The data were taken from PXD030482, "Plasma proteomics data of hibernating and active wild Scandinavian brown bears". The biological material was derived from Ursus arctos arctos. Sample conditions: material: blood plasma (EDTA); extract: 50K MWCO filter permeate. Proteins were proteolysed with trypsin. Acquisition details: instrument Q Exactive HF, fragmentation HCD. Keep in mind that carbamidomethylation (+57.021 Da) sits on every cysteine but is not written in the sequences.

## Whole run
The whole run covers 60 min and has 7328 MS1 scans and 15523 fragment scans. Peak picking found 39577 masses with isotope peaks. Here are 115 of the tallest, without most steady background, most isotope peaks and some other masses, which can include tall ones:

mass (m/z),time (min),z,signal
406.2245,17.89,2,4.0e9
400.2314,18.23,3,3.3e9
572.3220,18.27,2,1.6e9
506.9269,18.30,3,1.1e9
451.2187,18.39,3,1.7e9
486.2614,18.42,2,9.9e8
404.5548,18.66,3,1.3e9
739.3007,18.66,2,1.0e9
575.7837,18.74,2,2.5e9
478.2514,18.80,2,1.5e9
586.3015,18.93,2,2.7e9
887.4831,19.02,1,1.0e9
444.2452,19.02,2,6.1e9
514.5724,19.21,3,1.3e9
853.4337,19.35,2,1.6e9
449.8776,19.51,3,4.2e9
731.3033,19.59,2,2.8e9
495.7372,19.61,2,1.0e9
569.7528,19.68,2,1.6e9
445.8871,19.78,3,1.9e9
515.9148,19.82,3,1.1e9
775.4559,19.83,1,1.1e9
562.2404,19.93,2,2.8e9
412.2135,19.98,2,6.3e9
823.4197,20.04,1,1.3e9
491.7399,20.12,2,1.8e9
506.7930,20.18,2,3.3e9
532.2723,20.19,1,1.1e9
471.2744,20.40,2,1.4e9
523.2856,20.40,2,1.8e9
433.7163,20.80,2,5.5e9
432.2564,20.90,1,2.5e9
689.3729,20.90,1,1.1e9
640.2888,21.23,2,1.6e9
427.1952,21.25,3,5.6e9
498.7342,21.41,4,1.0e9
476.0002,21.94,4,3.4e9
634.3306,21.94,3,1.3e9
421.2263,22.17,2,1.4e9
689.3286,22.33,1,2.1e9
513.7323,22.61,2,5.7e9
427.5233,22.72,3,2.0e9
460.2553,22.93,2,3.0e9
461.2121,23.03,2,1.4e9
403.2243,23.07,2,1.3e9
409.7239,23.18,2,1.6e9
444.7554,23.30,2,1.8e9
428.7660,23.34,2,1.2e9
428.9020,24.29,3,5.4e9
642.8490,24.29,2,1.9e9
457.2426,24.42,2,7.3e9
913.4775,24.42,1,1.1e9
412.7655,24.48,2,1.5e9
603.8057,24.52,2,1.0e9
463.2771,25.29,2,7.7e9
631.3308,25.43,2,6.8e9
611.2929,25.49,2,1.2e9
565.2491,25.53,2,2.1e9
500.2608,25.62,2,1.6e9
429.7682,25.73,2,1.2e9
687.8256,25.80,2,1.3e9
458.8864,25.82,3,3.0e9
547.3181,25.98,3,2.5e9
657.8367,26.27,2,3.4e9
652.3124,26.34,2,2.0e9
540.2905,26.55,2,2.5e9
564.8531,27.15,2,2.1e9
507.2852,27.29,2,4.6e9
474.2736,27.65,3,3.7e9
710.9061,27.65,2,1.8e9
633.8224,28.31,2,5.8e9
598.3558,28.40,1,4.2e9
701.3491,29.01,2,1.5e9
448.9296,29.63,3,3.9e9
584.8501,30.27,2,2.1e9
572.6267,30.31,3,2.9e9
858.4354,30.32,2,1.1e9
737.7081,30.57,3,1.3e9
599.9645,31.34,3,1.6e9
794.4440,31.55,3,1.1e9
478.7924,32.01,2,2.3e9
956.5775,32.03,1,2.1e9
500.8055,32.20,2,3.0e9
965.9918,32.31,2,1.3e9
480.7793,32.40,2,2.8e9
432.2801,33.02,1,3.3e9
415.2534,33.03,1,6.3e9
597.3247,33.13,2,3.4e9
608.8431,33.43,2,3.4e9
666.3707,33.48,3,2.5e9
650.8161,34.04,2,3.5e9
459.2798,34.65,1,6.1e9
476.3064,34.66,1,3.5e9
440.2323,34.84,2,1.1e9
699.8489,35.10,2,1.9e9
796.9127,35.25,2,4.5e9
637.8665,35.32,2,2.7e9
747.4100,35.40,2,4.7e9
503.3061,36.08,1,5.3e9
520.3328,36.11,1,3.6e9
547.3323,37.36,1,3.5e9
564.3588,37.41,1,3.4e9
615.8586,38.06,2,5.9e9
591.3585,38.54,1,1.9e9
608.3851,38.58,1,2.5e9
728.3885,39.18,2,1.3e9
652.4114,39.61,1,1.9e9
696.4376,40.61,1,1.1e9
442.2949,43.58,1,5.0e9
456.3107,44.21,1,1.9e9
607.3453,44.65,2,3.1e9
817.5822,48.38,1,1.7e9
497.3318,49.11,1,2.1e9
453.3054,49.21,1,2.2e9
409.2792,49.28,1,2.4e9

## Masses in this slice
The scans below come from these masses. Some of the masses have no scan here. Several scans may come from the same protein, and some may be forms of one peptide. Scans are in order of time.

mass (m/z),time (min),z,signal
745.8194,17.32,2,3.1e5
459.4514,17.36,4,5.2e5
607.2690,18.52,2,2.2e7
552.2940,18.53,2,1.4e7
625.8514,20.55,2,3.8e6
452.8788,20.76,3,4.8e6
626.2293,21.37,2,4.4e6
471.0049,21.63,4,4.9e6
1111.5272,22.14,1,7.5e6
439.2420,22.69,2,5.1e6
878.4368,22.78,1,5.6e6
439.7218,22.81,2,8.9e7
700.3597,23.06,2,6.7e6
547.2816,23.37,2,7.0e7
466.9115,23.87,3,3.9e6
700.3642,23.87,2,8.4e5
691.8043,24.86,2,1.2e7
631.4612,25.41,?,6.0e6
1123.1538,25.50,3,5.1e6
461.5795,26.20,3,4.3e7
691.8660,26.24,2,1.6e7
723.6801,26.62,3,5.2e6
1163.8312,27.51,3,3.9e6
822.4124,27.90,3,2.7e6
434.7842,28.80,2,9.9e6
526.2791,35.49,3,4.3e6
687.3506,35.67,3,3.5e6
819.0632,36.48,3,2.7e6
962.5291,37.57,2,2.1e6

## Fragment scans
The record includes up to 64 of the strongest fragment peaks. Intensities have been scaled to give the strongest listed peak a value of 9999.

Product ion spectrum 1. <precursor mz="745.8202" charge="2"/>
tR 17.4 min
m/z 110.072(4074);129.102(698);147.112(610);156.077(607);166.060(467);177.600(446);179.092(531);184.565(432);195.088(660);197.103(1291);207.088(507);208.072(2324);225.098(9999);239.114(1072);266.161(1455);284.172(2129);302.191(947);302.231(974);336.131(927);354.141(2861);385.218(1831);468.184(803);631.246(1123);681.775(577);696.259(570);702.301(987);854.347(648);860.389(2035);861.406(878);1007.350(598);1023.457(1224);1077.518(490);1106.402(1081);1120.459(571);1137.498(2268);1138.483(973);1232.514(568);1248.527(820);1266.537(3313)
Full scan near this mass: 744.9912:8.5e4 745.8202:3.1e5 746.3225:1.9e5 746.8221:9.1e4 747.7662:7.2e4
Proposed peptide: SHENYSCEVTHK
Match probability: 0.99
Could also be: none close
Source protein: Ig-like domain-containing protein (A0A452TS12, Ursus maritimus)
Assignments:
- immonium H, 110.072
- y1-18, 129.102
- y1, 147.112
- a2, 197.103
- b2-18, 207.088
- b2, 225.098
- internal-TH, 239.114
- y2-18, 266.161
- y2, 284.172
- b3-18, 336.131
- b3, 354.141
- y3, 385.218
- b4, 468.184
- b5, 631.246
- y11^2, 702.301
- y7, 860.389
- b8, 1007.350
- y8, 1023.457
- y9-17, 1120.459
- y9, 1137.498
- y10-18, 1248.527
- y10, 1266.537

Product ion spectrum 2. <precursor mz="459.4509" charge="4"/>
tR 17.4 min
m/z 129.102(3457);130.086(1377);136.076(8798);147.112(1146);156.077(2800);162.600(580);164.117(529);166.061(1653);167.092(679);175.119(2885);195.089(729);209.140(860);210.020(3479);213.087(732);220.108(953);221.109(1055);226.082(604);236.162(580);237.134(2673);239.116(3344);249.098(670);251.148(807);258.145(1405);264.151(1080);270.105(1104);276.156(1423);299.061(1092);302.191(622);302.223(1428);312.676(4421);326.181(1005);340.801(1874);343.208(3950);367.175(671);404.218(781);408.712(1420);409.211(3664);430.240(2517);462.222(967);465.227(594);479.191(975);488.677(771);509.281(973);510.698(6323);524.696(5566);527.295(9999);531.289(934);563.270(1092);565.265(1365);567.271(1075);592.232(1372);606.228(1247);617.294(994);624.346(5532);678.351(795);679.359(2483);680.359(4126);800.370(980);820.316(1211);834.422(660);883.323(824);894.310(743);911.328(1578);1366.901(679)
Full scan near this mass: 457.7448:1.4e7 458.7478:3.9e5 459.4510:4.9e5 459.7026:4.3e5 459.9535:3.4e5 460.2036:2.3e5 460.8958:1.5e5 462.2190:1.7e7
Proposed peptide: THQHSCCHYPPSPAR
Match probability: 0.99
Could also be: none close
Source protein: Extracellular matrix protein 1 (ECM1, A0A384CHP2, Ursus maritimus)
Assignments:
- immonium Y, 136.076
- y1, 175.119
- b2, 239.116
- y5^2, 264.151
- y6^2, 312.676
- y3-17, 326.181
- y3, 343.208
- b3, 367.175
- y4, 430.240
- y5-18, 509.281
- b8^2, 524.696
- y5, 527.295
- b9^2, 606.228
- y6, 624.346
- b7-17, 894.310
- b7, 911.328

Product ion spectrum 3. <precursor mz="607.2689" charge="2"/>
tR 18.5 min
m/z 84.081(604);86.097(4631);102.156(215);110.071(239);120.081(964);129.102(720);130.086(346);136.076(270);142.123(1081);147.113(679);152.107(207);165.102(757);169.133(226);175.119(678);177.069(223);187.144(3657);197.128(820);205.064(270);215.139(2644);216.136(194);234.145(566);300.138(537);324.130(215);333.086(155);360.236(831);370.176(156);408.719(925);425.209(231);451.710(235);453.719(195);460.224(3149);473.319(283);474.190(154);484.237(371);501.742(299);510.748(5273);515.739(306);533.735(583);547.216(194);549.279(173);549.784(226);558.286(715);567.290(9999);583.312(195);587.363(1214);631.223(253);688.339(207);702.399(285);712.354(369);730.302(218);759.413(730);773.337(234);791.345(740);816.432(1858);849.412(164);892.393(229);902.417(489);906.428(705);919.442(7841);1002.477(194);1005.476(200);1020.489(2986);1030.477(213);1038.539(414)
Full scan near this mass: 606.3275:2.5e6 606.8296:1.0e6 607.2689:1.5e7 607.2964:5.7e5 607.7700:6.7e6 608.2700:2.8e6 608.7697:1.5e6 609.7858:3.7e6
Proposed peptide: FCGHEVSYSK
Match probability: 0.90
Could also be: none close
Source protein: Vitamin K-dependent protein C (PROC, A0A452R9Y6, Ursus americanus)
Assignments:
- immonium K-17, 84.081
- immonium H, 110.071
- immonium F, 120.081
- y1-18, 129.102
- y1-17, 130.086
- immonium Y, 136.076
- y1, 147.113
- y2-18, 216.136
- y2, 234.145
- y7^2, 425.209
- y8^2, 453.719
- y4, 484.237
- y9^2, 533.735
- y5, 583.312
- b5, 631.223
- y6, 712.354
- b6, 730.302
- y7, 849.412
- y8, 906.428

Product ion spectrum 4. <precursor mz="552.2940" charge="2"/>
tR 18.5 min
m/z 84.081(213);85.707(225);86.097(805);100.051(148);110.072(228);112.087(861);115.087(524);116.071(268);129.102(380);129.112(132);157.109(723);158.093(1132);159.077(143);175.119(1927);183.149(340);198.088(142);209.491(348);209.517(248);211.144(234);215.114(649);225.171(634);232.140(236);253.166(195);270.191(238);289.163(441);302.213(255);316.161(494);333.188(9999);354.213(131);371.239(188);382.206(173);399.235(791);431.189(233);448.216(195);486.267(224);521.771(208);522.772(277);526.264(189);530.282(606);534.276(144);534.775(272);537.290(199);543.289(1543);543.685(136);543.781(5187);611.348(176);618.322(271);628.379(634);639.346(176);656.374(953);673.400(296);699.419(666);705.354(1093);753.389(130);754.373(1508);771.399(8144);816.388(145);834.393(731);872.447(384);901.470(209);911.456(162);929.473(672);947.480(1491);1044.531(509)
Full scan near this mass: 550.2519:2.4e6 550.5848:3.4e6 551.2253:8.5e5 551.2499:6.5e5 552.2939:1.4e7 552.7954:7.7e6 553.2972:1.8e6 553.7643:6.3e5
Proposed peptide: RLESGIDTGR
Match probability: 0.99
Could also be: none close
Source protein: Ig mu chain C region (IGHM, A0A452RQZ0, Ursus americanus)
Assignments:
- immonium L/I, 86.097
- immonium R-17, 112.087
- a1, 129.112
- y1-18, 157.109
- y1-17, 158.093
- internal-TG, 159.077
- y1, 175.119
- y2-17, 215.114
- y2, 232.140
- b2-17, 253.166
- b2, 270.191
- y3-17, 316.161
- y3, 333.188
- a3, 371.239
- b3-17, 382.206
- b3, 399.235
- y4-17, 431.189
- y4, 448.216
- b4, 486.267
- b5-17, 526.264
- b5, 543.289
- precursor-17^2, 543.781
- y6, 618.322
- a6, 628.379
- b6-17, 639.346
- b6, 656.374
- y7, 705.354
- b7-18, 753.389
- b7-17, 754.373
- b7, 771.399
- y8-18, 816.388
- y8, 834.393
- b8, 872.447
- a9, 901.470
- b9-18, 911.456
- b9, 929.473
- y9, 947.480

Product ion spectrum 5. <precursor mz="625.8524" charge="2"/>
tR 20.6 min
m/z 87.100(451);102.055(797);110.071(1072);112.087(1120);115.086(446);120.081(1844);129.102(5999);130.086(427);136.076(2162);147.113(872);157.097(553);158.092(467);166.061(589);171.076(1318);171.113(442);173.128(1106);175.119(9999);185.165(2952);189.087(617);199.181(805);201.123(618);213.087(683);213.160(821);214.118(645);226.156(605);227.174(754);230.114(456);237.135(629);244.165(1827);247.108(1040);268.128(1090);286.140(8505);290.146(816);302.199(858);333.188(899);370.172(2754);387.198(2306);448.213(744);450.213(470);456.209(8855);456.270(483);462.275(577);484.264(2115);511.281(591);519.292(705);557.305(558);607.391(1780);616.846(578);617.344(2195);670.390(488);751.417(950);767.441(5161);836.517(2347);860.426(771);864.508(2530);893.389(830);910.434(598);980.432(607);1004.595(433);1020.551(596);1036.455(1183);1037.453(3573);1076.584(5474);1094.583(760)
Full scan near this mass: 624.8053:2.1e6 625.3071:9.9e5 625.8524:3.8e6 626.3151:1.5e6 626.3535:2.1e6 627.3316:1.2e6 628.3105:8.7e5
Proposed peptide: VNNRPLGIPDR
Match probability: 0.75
Could also be: other, 0.25
Assignments:
- immonium R-17, 112.087
- y1-17, 158.092
- y1, 175.119
- b2, 214.118
- y2, 290.146
- y3-17, 370.172
- y3, 387.198
- a4, 456.270
- y8^2, 462.275
- b4, 484.264
- y9^2, 519.292
- y5, 557.305
- precursor-18^2, 616.846
- precursor-17^2, 617.344
- y6, 670.390
- b7, 751.417
- y7, 767.441
- b8, 864.508
- y9-17, 1020.551
- b10, 1076.584

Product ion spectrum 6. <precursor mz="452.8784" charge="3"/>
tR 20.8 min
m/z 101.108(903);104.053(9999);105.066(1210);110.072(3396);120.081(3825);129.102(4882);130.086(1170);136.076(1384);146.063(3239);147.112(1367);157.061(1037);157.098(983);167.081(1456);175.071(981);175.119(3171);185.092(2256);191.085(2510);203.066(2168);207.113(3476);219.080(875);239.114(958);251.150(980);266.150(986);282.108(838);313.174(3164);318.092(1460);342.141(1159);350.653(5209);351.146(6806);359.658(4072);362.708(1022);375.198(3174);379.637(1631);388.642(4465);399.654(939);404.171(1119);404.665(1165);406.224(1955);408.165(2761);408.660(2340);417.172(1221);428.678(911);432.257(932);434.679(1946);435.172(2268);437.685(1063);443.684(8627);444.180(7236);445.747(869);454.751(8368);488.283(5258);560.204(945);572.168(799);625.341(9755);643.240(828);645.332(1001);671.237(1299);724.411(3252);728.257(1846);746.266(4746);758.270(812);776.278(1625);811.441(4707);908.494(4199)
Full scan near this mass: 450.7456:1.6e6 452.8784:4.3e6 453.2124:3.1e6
Proposed peptide: MSDDPSVHLAER
Match probability: 0.99
Could also be: none close
Source protein: ferroxidase (CP, A0A452QU26, Ursus americanus)
Assignments:
- immonium M, 104.053
- immonium H, 110.072
- y1, 175.119
- a2, 191.085
- b2, 219.080
- y5^2, 313.174
- internal-SDD, 318.092
- y6^2, 362.708
- y3, 375.198
- y7^2, 406.224
- b8^2, 435.172
- y8-18^2, 445.747
- y8^2, 454.751
- y4, 488.283
- y5, 625.341
- y6, 724.411
- y7, 811.441
- y8, 908.494

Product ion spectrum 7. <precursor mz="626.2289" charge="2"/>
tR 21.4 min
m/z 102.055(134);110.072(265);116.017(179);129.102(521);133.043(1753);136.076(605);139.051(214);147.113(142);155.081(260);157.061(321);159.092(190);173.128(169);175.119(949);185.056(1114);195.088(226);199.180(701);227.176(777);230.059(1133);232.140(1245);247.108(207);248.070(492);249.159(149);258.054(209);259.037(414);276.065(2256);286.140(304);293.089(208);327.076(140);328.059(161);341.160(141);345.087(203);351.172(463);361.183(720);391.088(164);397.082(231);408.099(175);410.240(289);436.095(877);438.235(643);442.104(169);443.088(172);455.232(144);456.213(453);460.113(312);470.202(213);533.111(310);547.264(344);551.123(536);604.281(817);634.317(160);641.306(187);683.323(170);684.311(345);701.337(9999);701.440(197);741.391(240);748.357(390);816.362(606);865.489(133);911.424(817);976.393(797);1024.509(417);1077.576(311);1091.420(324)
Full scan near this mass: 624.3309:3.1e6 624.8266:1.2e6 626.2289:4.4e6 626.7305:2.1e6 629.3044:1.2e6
Proposed peptide: CDCDPGWEGR
Match probability: 0.99
Could also be: none close
Source protein: Vitamin K-dependent protein C (PROC, A0A452R9Y6, Ursus americanus)
Assignments:
- immonium E, 102.055
- a1, 133.043
- internal-PG, 155.081
- immonium W, 159.092
- y1, 175.119
- y2, 232.140
- a2, 248.070
- b2-18, 258.054
- b2, 276.065
- internal-PGW, 341.160
- y6^2, 351.172
- y3, 361.183
- a3, 408.099
- b3, 436.095
- internal-PGWE, 470.202
- b4-18, 533.111
- y4, 547.264
- b4, 551.123
- y5, 604.281
- y6-18, 683.323
- y6-17, 684.311
- y6, 701.337
- y7, 816.362
- y8, 976.393
- y9, 1091.420

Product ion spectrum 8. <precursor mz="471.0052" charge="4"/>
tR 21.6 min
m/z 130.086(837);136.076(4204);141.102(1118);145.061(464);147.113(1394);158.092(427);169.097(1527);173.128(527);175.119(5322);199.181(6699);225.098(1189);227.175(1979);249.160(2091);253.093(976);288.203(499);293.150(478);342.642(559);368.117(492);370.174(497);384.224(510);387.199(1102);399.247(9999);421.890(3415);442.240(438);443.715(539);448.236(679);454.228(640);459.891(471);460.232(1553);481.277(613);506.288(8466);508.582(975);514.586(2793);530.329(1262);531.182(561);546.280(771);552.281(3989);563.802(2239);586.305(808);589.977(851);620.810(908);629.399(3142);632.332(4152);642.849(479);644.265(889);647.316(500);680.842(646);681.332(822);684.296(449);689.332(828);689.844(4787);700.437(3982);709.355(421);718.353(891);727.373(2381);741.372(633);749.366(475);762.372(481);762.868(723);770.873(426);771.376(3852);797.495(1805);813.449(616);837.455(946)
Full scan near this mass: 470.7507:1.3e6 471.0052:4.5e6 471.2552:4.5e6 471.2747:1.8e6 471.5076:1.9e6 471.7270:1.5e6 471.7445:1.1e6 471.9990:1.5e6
Proposed peptide: LLIYDHDKRPSGVPDR
Match probability: 0.75
Could also be: other, 0.25
Assignments:
- immonium Y, 136.076
- internal-SG, 145.061
- y1-17, 158.092
- y1, 175.119
- a2, 199.181
- internal-DH-28, 225.098
- b2, 227.175
- internal-DH, 253.093
- internal-DHD, 368.117
- y3-17, 370.174
- y3, 387.199
- y11^3, 421.890
- y8^2, 442.240
- y12^3, 460.232
- y9^2, 506.288
- y13^3, 514.586
- internal-YDHD, 531.182
- y14^3, 552.281
- y10^2, 563.802
- y15^3, 589.977
- y11^2, 632.332
- y12-18^2, 680.842
- y12-17^2, 681.332
- y12^2, 689.844
- y7, 727.373
- y13-18^2, 762.372
- y13-17^2, 762.868
- y13^2, 771.376

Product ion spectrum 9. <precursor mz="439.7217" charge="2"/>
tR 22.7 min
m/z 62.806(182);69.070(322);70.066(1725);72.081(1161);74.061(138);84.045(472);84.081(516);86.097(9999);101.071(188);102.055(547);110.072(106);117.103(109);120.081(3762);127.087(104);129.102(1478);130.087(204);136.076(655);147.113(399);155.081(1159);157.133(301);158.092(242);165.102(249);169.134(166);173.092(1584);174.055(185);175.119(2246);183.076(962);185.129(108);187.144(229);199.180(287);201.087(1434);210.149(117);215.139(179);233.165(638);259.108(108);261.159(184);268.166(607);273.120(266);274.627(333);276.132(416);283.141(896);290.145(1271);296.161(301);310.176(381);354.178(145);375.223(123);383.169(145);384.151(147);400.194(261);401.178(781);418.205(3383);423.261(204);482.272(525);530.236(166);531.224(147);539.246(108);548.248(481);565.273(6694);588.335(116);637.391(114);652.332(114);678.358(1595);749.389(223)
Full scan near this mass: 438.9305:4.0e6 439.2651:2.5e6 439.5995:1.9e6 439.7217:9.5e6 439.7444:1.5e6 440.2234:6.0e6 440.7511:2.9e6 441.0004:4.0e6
Proposed peptide: EAIFQDR
Match probability: 0.99
Could also be: none close
Source protein: Pulmonary surfactant-associated protein B (SFTPB, A0A384CVA8, Ursus maritimus)
Assignments:
- immonium E-18, 84.045
- immonium L/I, 86.097
- immonium Q, 101.071
- a1, 102.055
- immonium F, 120.081
- internal-AI-28, 157.133
- y1-17, 158.092
- a2, 173.092
- y1, 175.119
- b2-18, 183.076
- internal-AI, 185.129
- b2, 201.087
- internal-IF-28, 233.165
- internal-IF, 261.159
- y2-17, 273.120
- y4-17^2, 274.627
- internal-FQ, 276.132
- y4^2, 283.141
- y2, 290.145
- b3-18, 296.161
- y3-18, 400.194
- y3-17, 401.178
- y3, 418.205
- y4-17, 548.248
- y4, 565.273
- y5, 678.358
- y6, 749.389

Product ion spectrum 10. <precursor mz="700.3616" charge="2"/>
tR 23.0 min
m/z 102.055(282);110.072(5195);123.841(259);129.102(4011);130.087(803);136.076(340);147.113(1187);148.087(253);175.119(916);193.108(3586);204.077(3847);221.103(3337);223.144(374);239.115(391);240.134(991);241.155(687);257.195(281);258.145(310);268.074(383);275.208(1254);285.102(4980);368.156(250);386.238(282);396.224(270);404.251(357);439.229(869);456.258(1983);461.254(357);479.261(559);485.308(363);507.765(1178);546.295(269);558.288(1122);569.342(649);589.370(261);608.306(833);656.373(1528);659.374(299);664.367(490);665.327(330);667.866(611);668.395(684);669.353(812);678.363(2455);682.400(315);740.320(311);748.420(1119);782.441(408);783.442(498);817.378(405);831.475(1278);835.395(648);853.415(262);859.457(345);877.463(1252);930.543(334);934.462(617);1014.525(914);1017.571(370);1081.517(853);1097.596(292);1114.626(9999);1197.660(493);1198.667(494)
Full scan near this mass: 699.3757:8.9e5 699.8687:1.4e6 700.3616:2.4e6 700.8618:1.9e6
Proposed peptide: HM[Oxidation]PSVYVLPPSR with an M+1 precursor
Match probability: 0.90
Could also be: none close
Source protein: Ig mu chain C region (IGHM, A0A452RQZ0, Ursus americanus)
Assignments:
- immonium H, 110.072
- immonium Y, 136.076
- y1, 175.119
- b2-64, 221.103
- b2, 285.102
- y4-17, 439.229
- y4, 456.258
- internal-PSVYV, 546.295
- y5, 569.342
- internal-PSVYVL, 659.374
- precursor-64^2, 667.866
- y7, 831.475
- y8, 930.543
- y9, 1017.571
- y10-17, 1097.596
- y10, 1114.626
- y11-64, 1197.660
- y11-64 isotope, 1198.667

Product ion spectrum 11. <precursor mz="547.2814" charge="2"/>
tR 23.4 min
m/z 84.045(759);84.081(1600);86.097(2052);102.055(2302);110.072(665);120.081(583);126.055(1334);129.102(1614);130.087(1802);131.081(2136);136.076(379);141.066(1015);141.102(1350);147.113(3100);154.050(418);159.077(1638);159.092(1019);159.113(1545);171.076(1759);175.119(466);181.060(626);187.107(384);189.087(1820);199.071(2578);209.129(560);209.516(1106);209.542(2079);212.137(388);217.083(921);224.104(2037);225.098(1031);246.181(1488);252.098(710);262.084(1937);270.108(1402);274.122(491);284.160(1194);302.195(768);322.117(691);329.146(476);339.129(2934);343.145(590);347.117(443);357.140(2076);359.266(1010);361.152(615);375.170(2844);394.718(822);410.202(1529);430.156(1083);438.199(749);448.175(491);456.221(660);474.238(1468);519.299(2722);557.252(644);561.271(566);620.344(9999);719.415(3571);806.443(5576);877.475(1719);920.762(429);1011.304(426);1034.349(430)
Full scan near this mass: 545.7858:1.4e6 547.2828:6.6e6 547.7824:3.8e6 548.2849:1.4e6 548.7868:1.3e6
Proposed peptide: ESASVTCLVK
Match probability: 0.99
Could also be: none close
Source protein: Ig mu chain C region (IGHM, A0A452RQZ0, Ursus americanus)
Assignments:
- immonium E-18, 84.045
- immonium K-17, 84.081
- immonium L/I, 86.097
- a1, 102.055
- y1-18, 129.102
- y1-17, 130.087
- internal-SA-28, 131.081
- internal-SA-18, 141.066
- y1, 147.113
- internal-SA, 159.077
- internal-SV-28, 159.113
- internal-SV, 187.107
- a2, 189.087
- b2-18, 199.071
- b2, 217.083
- y2, 246.181
- internal-TC, 262.084
- b3-18, 270.108
- internal-CL, 274.122
- internal-VTC-18, 343.145
- b4-18, 357.140
- y3, 359.266
- internal-VTC, 361.152
- internal-TCL, 375.170
- y7-18^2, 394.718
- internal-VTCL, 474.238
- y4, 519.299
- b6-18, 557.252
- y5, 620.344
- y6, 719.415
- y7, 806.443
- y8, 877.475

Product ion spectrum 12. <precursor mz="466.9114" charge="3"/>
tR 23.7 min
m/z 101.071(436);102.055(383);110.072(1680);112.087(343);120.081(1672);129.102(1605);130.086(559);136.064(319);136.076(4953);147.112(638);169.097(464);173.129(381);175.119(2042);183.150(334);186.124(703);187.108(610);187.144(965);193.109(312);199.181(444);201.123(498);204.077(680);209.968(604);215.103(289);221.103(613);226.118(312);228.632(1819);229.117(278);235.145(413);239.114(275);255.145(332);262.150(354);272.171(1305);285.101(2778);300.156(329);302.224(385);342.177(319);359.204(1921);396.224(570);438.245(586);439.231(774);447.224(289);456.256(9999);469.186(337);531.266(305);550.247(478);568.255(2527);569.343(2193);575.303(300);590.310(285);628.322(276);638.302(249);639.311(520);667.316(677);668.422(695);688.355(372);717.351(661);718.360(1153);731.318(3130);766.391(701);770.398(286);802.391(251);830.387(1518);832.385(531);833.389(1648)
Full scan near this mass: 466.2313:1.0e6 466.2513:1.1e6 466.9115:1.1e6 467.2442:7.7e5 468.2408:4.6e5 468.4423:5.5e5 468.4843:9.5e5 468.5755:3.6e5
Proposed peptide: HM[Oxidation]PSVYVLPPSR
Match probability: 0.98
Could also be: none close
Source protein: Ig mu chain C region (IGHM, A0A452RQZ0, Ursus americanus)
Assignments:
- immonium H, 110.072
- immonium R-17, 112.087
- immonium Y, 136.076
- internal-SV-18, 169.097
- y1, 175.119
- internal-SV, 187.108
- b2-64, 221.103
- y4^2, 228.632
- y2, 262.150
- b2, 285.101
- y3-17, 342.177
- y3, 359.204
- y4-18, 438.245
- y4-17, 439.231
- internal-PSVY, 447.224
- y4, 456.256
- b4, 469.186
- b5-18, 550.247
- b5, 568.255
- y5, 569.343
- b6-64, 667.316
- b6, 731.318
- b7-64, 766.391
- a7, 802.391
- b7, 830.387

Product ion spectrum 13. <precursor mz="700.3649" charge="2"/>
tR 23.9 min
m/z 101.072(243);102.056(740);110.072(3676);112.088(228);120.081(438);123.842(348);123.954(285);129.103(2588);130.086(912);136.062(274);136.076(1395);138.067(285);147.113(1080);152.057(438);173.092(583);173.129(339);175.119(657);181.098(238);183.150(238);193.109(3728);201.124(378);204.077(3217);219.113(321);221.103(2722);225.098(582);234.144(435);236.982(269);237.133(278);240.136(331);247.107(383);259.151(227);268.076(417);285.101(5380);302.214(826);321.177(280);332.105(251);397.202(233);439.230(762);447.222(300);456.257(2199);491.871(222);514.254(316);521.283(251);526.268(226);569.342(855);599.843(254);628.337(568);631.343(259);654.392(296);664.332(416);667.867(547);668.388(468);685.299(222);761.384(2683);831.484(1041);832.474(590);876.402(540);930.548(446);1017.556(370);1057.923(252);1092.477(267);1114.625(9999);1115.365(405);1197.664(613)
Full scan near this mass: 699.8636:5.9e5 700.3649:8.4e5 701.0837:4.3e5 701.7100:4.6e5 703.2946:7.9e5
Proposed peptide: HM[Oxidation]PSVYVLPPSR with an M+1 precursor
Match probability: 0.99
Could also be: none close
Source protein: Ig mu chain C region (IGHM, A0A452RQZ0, Ursus americanus)
Assignments:
- immonium H, 110.072
- immonium R-17, 112.088
- immonium Y, 136.076
- y1, 175.119
- b2-64, 221.103
- b2, 285.101
- y4-17, 439.230
- internal-PSVY, 447.222
- y4, 456.257
- y5, 569.342
- y11^2, 631.343
- precursor-64^2, 667.867
- y7, 831.484
- y8, 930.548
- y10, 1114.625
- y11-64, 1197.664

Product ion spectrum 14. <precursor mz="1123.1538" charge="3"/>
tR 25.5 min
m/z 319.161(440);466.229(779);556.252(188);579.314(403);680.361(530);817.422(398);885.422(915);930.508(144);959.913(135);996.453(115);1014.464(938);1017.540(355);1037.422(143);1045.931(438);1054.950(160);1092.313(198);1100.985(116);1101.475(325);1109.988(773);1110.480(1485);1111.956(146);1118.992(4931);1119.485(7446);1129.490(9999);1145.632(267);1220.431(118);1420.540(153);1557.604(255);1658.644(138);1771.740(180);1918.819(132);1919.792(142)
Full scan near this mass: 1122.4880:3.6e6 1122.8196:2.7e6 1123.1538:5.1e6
Proposed peptide: not identified

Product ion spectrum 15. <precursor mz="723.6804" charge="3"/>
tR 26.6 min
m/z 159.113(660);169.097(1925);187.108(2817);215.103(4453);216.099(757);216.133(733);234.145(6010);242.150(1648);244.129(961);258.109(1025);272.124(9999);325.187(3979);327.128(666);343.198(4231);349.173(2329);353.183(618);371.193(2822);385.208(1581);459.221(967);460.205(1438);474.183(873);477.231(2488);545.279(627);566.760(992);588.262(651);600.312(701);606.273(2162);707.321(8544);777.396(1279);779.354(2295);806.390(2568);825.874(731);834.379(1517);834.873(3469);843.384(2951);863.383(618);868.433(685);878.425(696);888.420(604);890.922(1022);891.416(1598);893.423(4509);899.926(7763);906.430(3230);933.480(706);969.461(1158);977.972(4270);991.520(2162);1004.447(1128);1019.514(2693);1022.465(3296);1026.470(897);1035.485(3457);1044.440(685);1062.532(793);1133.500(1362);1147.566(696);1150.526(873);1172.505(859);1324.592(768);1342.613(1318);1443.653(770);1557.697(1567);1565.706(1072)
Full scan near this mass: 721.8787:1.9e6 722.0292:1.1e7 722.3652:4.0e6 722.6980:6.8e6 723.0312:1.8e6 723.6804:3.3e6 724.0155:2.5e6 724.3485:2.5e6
Proposed peptide: no confident match

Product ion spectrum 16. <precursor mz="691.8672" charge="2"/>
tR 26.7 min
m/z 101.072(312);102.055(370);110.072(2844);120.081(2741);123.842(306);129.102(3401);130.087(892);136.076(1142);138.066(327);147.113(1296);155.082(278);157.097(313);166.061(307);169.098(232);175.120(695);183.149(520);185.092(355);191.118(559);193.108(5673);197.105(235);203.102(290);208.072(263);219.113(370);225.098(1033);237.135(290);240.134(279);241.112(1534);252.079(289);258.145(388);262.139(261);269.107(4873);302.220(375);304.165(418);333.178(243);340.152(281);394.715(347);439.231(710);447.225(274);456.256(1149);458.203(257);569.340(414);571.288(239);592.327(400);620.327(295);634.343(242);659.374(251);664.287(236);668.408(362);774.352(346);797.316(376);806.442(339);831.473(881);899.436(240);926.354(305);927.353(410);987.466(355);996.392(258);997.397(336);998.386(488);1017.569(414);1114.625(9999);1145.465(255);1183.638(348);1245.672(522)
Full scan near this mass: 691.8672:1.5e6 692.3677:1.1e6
Compared with scan 12, this peptide measures about 15.99 Da lighter. Recurring here: scan 12's y1, y4 and y5. Shifted by that mass: scan 12's b2 to 269.107.
Proposed peptide: HMPSVYVLPPSR
Match probability: 0.99
Could also be: none close
Source protein: Ig mu chain C region (IGHM, A0A452RQZ0, Ursus americanus)
Assignments:
- immonium H, 110.072
- immonium Y, 136.076
- internal-PS-28, 157.097
- y1, 175.120
- internal-PS, 185.092
- a2, 241.112
- b2, 269.107
- y4-17, 439.231
- internal-PSVY, 447.225
- y4, 456.256
- y5, 569.340
- internal-PSVYVL, 659.374
- y6, 668.408
- y7, 831.473
- y9, 1017.569
- y10, 1114.625
- y11, 1245.672

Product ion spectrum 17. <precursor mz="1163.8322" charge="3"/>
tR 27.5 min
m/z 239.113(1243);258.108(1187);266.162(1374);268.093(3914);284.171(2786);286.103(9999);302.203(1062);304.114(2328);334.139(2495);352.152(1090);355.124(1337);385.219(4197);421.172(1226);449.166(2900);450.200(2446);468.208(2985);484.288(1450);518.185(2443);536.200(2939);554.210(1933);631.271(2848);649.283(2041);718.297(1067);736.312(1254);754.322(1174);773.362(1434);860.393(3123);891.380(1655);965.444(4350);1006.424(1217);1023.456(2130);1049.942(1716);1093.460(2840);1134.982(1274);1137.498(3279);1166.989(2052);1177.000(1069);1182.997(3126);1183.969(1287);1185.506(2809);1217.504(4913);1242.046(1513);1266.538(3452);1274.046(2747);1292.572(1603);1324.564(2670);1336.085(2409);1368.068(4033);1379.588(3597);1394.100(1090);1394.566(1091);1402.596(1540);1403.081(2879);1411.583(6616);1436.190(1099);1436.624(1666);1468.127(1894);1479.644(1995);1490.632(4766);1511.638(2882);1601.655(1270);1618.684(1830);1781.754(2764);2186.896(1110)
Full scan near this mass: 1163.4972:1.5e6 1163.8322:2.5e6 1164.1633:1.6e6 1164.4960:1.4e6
Proposed peptide: DSTYSLSSTLTM[Oxidation]SSTEYQSHENYSCEVTHK with an M+1 precursor
Match probability: 0.99
Could also be: none close
Source protein: Ig-like domain-containing protein (A0A452TS12, Ursus maritimus)
Assignments:
- internal-TH, 239.113
- y2-18, 266.162
- y2, 284.171
- b3-18, 286.103
- b3, 304.114
- internal-STY-18, 334.139
- internal-STY, 352.152
- y3, 385.219
- internal-EYQ, 421.172
- b4-18, 449.166
- y4, 484.288
- b5-18, 536.200
- b5, 554.210
- b6-18, 649.283
- b7-18, 736.312
- b7, 754.322
- y6, 773.362
- y7, 860.393
- y14^2, 891.380
- y16^2, 1006.424
- y8, 1023.456
- y17^2, 1049.942
- y18^2, 1093.460
- y9, 1137.498
- y20-64^2, 1185.506
- y20^2, 1217.504
- y21-64^2, 1242.046
- y10, 1266.538
- y21^2, 1274.046
- y22-64^2, 1292.572
- y22^2, 1324.564
- y23-64^2, 1336.085
- y23^2, 1368.068
- y24-18^2, 1402.596
- y24-17^2, 1403.081
- y25^2, 1468.127
- y12, 1490.632
- y13-17, 1601.655
- y13, 1618.684
- y14, 1781.754

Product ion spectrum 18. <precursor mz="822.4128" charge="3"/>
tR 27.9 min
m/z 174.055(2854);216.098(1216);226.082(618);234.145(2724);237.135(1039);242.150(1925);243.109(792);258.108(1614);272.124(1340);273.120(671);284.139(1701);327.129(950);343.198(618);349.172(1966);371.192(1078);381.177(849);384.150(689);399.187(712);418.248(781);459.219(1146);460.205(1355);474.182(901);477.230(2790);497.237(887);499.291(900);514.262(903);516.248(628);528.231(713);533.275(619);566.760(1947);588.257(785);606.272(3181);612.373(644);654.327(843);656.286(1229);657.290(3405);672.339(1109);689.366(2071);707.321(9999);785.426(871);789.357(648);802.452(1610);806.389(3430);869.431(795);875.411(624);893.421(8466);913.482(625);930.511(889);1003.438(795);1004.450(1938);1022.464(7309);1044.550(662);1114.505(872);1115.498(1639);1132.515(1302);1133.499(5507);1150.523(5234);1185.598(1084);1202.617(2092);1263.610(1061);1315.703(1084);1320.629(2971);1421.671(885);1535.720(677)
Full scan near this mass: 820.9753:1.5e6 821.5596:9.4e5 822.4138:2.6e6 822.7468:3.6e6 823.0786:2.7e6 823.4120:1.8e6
Proposed peptide: W[Trp->Kynurenin]KVDGVIQNTGIQESVTEQDSK
Match probability: 0.90
Could also be: none close
Source protein: Ig-like domain-containing protein (A0A452TS12, Ursus maritimus)
Assignments:
- internal-NT, 216.098
- y2, 234.145
- internal-IQ, 242.150
- internal-QN, 243.109
- internal-QE, 258.108
- internal-VDG, 272.124
- internal-NTG, 273.120
- internal-KVD, 343.198
- y3, 349.172
- internal-IQE, 371.192
- b3, 418.248
- y4-18, 459.219
- y4-17, 460.205
- internal-TEQD, 474.182
- y4, 477.230
- b9-17^2, 514.262
- b4-17, 516.248
- b4, 533.275
- y10-18^2, 566.760
- y5-18, 588.257
- y5, 606.272
- b6-17, 672.339
- b6, 689.366
- y6, 707.321
- b7-17, 785.426
- y7-17, 789.357
- b7, 802.452
- y7, 806.389
- y8-18, 875.411
- y8, 893.421
- b8-17, 913.482
- b8, 930.511
- y9-18, 1004.450
- y9, 1022.464
- b9, 1044.550
- y10-18, 1132.515
- y10-17, 1133.499
- y10, 1150.523
- b11-17, 1185.598
- b11, 1202.617
- y11, 1263.610
- b12, 1315.703
- y12, 1320.629
- y13, 1421.671
- y14, 1535.720

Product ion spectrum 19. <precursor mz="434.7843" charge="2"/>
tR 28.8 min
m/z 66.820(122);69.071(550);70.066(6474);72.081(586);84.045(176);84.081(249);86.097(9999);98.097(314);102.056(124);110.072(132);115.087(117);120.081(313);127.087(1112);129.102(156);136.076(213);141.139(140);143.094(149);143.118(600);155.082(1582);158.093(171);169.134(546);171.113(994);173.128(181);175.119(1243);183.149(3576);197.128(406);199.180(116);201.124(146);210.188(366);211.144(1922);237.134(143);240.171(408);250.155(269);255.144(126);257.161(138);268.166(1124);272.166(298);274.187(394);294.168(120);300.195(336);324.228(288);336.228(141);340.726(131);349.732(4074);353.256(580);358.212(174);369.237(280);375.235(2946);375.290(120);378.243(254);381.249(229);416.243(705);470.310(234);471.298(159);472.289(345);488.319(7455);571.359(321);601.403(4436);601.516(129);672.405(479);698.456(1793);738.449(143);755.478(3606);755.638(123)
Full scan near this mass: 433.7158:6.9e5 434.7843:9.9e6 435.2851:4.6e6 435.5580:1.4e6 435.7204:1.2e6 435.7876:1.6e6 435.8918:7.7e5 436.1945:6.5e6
Proposed peptide: IGPLLTVR
Match probability: 0.99
Could also be: none close
Source protein: Alpha-1-antichymotrypsin isoform X1 (SERPINA3, A0A384CNB1, Ursus maritimus)
Assignments:
- immonium P, 70.066
- immonium V, 72.081
- immonium L/I, 86.097
- internal-GP-28, 127.087
- a2, 143.118
- internal-GP, 155.082
- y1-17, 158.093
- b2, 171.113
- internal-TV-28, 173.128
- y1, 175.119
- internal-PL-28, 183.149
- internal-TV, 201.124
- internal-PL, 211.144
- a3, 240.171
- b3-18, 250.155
- y2-17, 257.161
- b3, 268.166
- y2, 274.187
- internal-PLL, 324.228
- y6-18^2, 340.726
- y6^2, 349.732
- a4, 353.256
- y3-17, 358.212
- y7-18^2, 369.237
- y3, 375.235
- y7^2, 378.243
- b4, 381.249
- y4-18, 470.310
- y4, 488.319
- y5, 601.403
- y6, 698.456
- y7-17, 738.449
- y7, 755.478

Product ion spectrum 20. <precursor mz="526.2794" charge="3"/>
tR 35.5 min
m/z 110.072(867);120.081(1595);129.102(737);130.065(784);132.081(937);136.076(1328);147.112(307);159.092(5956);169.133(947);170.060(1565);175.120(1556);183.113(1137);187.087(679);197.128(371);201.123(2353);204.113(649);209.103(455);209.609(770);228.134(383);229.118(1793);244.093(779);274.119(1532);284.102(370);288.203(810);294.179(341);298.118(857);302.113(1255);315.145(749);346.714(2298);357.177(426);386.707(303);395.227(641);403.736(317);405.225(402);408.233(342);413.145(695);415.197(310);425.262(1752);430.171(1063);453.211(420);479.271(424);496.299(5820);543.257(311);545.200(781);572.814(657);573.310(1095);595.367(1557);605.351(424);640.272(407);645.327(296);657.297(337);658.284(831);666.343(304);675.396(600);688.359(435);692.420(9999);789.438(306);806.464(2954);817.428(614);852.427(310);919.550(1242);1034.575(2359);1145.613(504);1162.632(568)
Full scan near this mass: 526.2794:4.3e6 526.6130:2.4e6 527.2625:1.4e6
Proposed peptide: IDWQDLNPVAHIR
Match probability: 0.99
Could also be: none close
Source protein: Platelet-activating factor acetylhydrolase (PLA2G7, A0A452R793, Ursus americanus)
Assignments:
- immonium H, 110.072
- immonium W, 159.092
- internal-PV-28, 169.133
- y1, 175.120
- internal-PV, 197.128
- a2, 201.123
- internal-AH, 209.103
- internal-LN, 228.134
- b2, 229.118
- internal-QD, 244.093
- internal-DW-28, 274.119
- y2, 288.203
- internal-DW, 302.113
- internal-WQ, 315.145
- y6^2, 346.714
- internal-QDL, 357.177
- y7^2, 403.736
- internal-PVAH, 405.225
- y3-17, 408.233
- b3, 415.197
- y3, 425.262
- internal-DWQ, 430.171
- y4-17, 479.271
- y4, 496.299
- b4, 543.257
- internal-DWQD, 545.200
- y10-18^2, 572.814
- y10-17^2, 573.310
- y5, 595.367
- b5-18, 640.272
- b5, 658.284
- y11-17^2, 666.343
- y6-17, 675.396
- y6, 692.420
- y7-17, 789.438
- y7, 806.464
- y8, 919.550
- y9, 1034.575
- y10-17, 1145.613
- y10, 1162.632

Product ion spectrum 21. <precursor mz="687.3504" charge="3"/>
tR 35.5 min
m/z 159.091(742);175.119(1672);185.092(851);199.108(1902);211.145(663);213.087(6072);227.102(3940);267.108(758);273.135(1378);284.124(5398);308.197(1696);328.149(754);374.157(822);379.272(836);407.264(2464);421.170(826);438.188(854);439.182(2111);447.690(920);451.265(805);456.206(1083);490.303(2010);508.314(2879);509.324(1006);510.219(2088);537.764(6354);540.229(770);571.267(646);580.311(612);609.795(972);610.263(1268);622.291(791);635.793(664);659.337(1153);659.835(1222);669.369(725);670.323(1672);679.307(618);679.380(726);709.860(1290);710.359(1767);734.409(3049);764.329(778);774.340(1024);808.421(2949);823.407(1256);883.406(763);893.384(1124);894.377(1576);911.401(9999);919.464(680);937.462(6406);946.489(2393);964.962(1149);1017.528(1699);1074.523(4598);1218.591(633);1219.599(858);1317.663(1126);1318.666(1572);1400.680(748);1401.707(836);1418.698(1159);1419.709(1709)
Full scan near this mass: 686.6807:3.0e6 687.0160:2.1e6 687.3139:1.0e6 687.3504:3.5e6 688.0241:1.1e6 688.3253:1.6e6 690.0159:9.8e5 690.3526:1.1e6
Proposed peptide: no peptide assigned
Some peaks fit a peptide that may have been co-isolated: NWHEEVELYR [z=2] - y1 175.119, b3 438.188, y3 451.265, y4 580.311, y5 679.380, y6 808.421, y7 937.462, y8 1074.523

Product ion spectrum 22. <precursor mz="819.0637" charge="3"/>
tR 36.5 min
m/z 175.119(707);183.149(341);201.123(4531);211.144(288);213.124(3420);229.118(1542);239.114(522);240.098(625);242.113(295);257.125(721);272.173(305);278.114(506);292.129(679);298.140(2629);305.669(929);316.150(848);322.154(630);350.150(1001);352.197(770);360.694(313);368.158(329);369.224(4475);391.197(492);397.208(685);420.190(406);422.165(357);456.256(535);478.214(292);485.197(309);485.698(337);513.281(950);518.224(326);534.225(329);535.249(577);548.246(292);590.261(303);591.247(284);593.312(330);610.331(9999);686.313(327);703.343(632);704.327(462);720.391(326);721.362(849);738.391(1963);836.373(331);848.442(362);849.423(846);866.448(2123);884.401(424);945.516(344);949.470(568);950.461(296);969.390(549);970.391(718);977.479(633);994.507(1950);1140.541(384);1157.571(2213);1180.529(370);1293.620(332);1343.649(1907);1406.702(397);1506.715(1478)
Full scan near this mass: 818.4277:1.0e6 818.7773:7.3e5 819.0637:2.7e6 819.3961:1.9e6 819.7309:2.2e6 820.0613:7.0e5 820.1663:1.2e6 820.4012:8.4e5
Proposed peptide: DISVGSYNIYWYQQQPGSPPR
Match probability: 0.99
Could also be: none close
Source protein: Ig-like domain-containing protein (A0A452RJH2, Ursus americanus)
Assignments:
- y1, 175.119
- a2, 201.123
- b2, 229.118
- internal-PGS, 242.113
- internal-QQ, 257.125
- y2, 272.173
- internal-YN, 278.114
- internal-YQ, 292.129
- b3-18, 298.140
- y6^2, 305.669
- b3, 316.150
- internal-YW-28, 322.154
- internal-YW, 350.150
- y3-17, 352.197
- y7-18^2, 360.694
- y3, 369.224
- internal-YNI, 391.197
- b4-18, 397.208
- internal-YQQ, 420.190
- internal-GSYN, 422.165
- y4, 456.256
- y5, 513.281
- internal-YQQQ, 548.246
- y6, 610.331
- b7-18, 704.327
- y7-17, 721.362
- y7, 738.391
- b8, 836.373
- y8-18, 848.442
- y8-17, 849.423
- y8, 866.448
- b9, 949.470
- y9-17, 977.479
- y9, 994.507
- y10-17, 1140.541
- y10, 1157.571
- y11, 1343.649
- y12, 1506.715

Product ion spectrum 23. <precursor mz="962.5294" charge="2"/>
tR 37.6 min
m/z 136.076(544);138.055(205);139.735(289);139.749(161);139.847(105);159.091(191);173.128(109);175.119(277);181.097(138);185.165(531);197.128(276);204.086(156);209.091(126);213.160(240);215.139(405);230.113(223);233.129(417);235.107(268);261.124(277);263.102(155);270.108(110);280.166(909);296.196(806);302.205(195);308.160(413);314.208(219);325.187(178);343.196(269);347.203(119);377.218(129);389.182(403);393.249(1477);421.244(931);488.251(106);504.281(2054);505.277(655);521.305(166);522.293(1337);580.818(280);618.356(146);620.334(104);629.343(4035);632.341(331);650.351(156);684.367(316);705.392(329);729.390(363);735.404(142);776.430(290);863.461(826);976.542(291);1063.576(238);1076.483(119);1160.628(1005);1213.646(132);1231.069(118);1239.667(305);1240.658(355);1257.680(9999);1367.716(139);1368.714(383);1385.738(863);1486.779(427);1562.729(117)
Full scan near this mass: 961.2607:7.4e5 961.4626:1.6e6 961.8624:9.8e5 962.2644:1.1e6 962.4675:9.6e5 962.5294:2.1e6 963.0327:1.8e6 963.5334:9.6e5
Proposed peptide: QPVLTQPPSLSASLGTTAR
Match probability: 0.99
Could also be: none close
Source protein: Ig-like domain-containing protein (A0A452RJH2, Ursus americanus)
Assignments:
- y1, 175.119
- internal-VL-28, 185.165
- internal-PV, 197.128
- b2-17, 209.091
- internal-VL, 213.160
- internal-LT, 215.139
- internal-TQ, 230.113
- internal-VLT-18, 296.196
- b3-17, 308.160
- internal-VLT, 314.208
- b3, 325.187
- internal-LTQ, 343.196
- y3, 347.203
- b4-17, 421.244
- y5-17, 488.251
- y5, 505.277
- b5-18, 521.305
- b5-17, 522.293
- y12^2, 580.818
- y6, 618.356
- y13-18^2, 620.334
- y13^2, 629.343
- b6-17, 650.351
- y14-18^2, 684.367
- y7, 705.392
- y8, 776.430
- y9, 863.461
- y10, 976.542
- y11, 1063.576
- y12, 1160.628
- y13-18, 1239.667
- y13-17, 1240.658
- y13, 1257.680
- y14-17, 1368.714
- y14, 1385.738
- y15, 1486.779

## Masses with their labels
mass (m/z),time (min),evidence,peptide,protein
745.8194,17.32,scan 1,SHENYSCEVTHK,Ig-like domain-containing protein (A0A452TS12)
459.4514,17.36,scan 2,THQHSCCHYPPSPAR,ECM1
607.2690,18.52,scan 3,FCGHEVSYSK,PROC
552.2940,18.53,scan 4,RLESGIDTGR,IGHM
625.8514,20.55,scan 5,VNNRPLGIPDR (uncertain),-
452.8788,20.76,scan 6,MSDDPSVHLAER,ferroxidase (A0A452QU26)
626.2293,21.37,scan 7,CDCDPGWEGR,PROC
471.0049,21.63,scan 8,LLIYDHDKRPSGVPDR (uncertain),-
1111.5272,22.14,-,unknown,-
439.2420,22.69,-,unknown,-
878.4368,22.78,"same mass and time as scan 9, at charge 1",EAIFQDR,SFTPB
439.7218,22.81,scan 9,EAIFQDR,SFTPB
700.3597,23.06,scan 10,HM[Oxidation]PSVYVLPPSR with an M+1 precursor,IGHM
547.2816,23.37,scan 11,ESASVTCLVK,IGHM
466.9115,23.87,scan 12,HM[Oxidation]PSVYVLPPSR,IGHM
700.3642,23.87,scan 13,HM[Oxidation]PSVYVLPPSR with an M+1 precursor,IGHM
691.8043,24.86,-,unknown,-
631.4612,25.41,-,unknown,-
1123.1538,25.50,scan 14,unknown,-
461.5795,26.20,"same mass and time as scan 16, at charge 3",HMPSVYVLPPSR,IGHM
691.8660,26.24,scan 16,HMPSVYVLPPSR,IGHM
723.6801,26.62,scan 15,unknown,-
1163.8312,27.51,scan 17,DSTYSLSSTLTM[Oxidation]SSTEYQSHENYSCEVTHK with an M+1 precursor,Ig-like domain-containing protein (A0A452TS12)
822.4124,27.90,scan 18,W[Trp->Kynurenin]KVDGVIQNTGIQESVTEQDSK,Ig-like domain-containing protein (A0A452TS12)
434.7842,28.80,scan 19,IGPLLTVR,SERPINA3
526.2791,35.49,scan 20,IDWQDLNPVAHIR,PLA2G7
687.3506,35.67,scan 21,unknown,-
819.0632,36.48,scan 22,DISVGSYNIYWYQQQPGSPPR,Ig-like domain-containing protein (A0A452RJH2)
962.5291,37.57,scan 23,QPVLTQPPSLSASLGTTAR,Ig-like domain-containing protein (A0A452RJH2)

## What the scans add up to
- Scans 1, 17 and 18: 3 peptides of Ig-like domain-containing protein (A0A452TS12, Ursus maritimus). These scans cover residues 158-209 of its 228 residues.
- Scans 3 and 7: 2 peptides of Vitamin K-dependent protein C (PROC, A0A452R9Y6, Ursus americanus). These scans cover residues 141-160 of its 477 residues.
- Scans 4, 10, 11, 12, 13 and 16: 3 peptides of Ig mu chain C region (IGHM, A0A452RQZ0, Ursus americanus). These scans cover residues 132-141, 305-316 and 323-332 of its 480 residues.
- Scans 22 and 23: 2 peptides of Ig-like domain-containing protein (A0A452RJH2, Ursus americanus). These scans cover residues 20-38 and 46-66 of its 175 residues.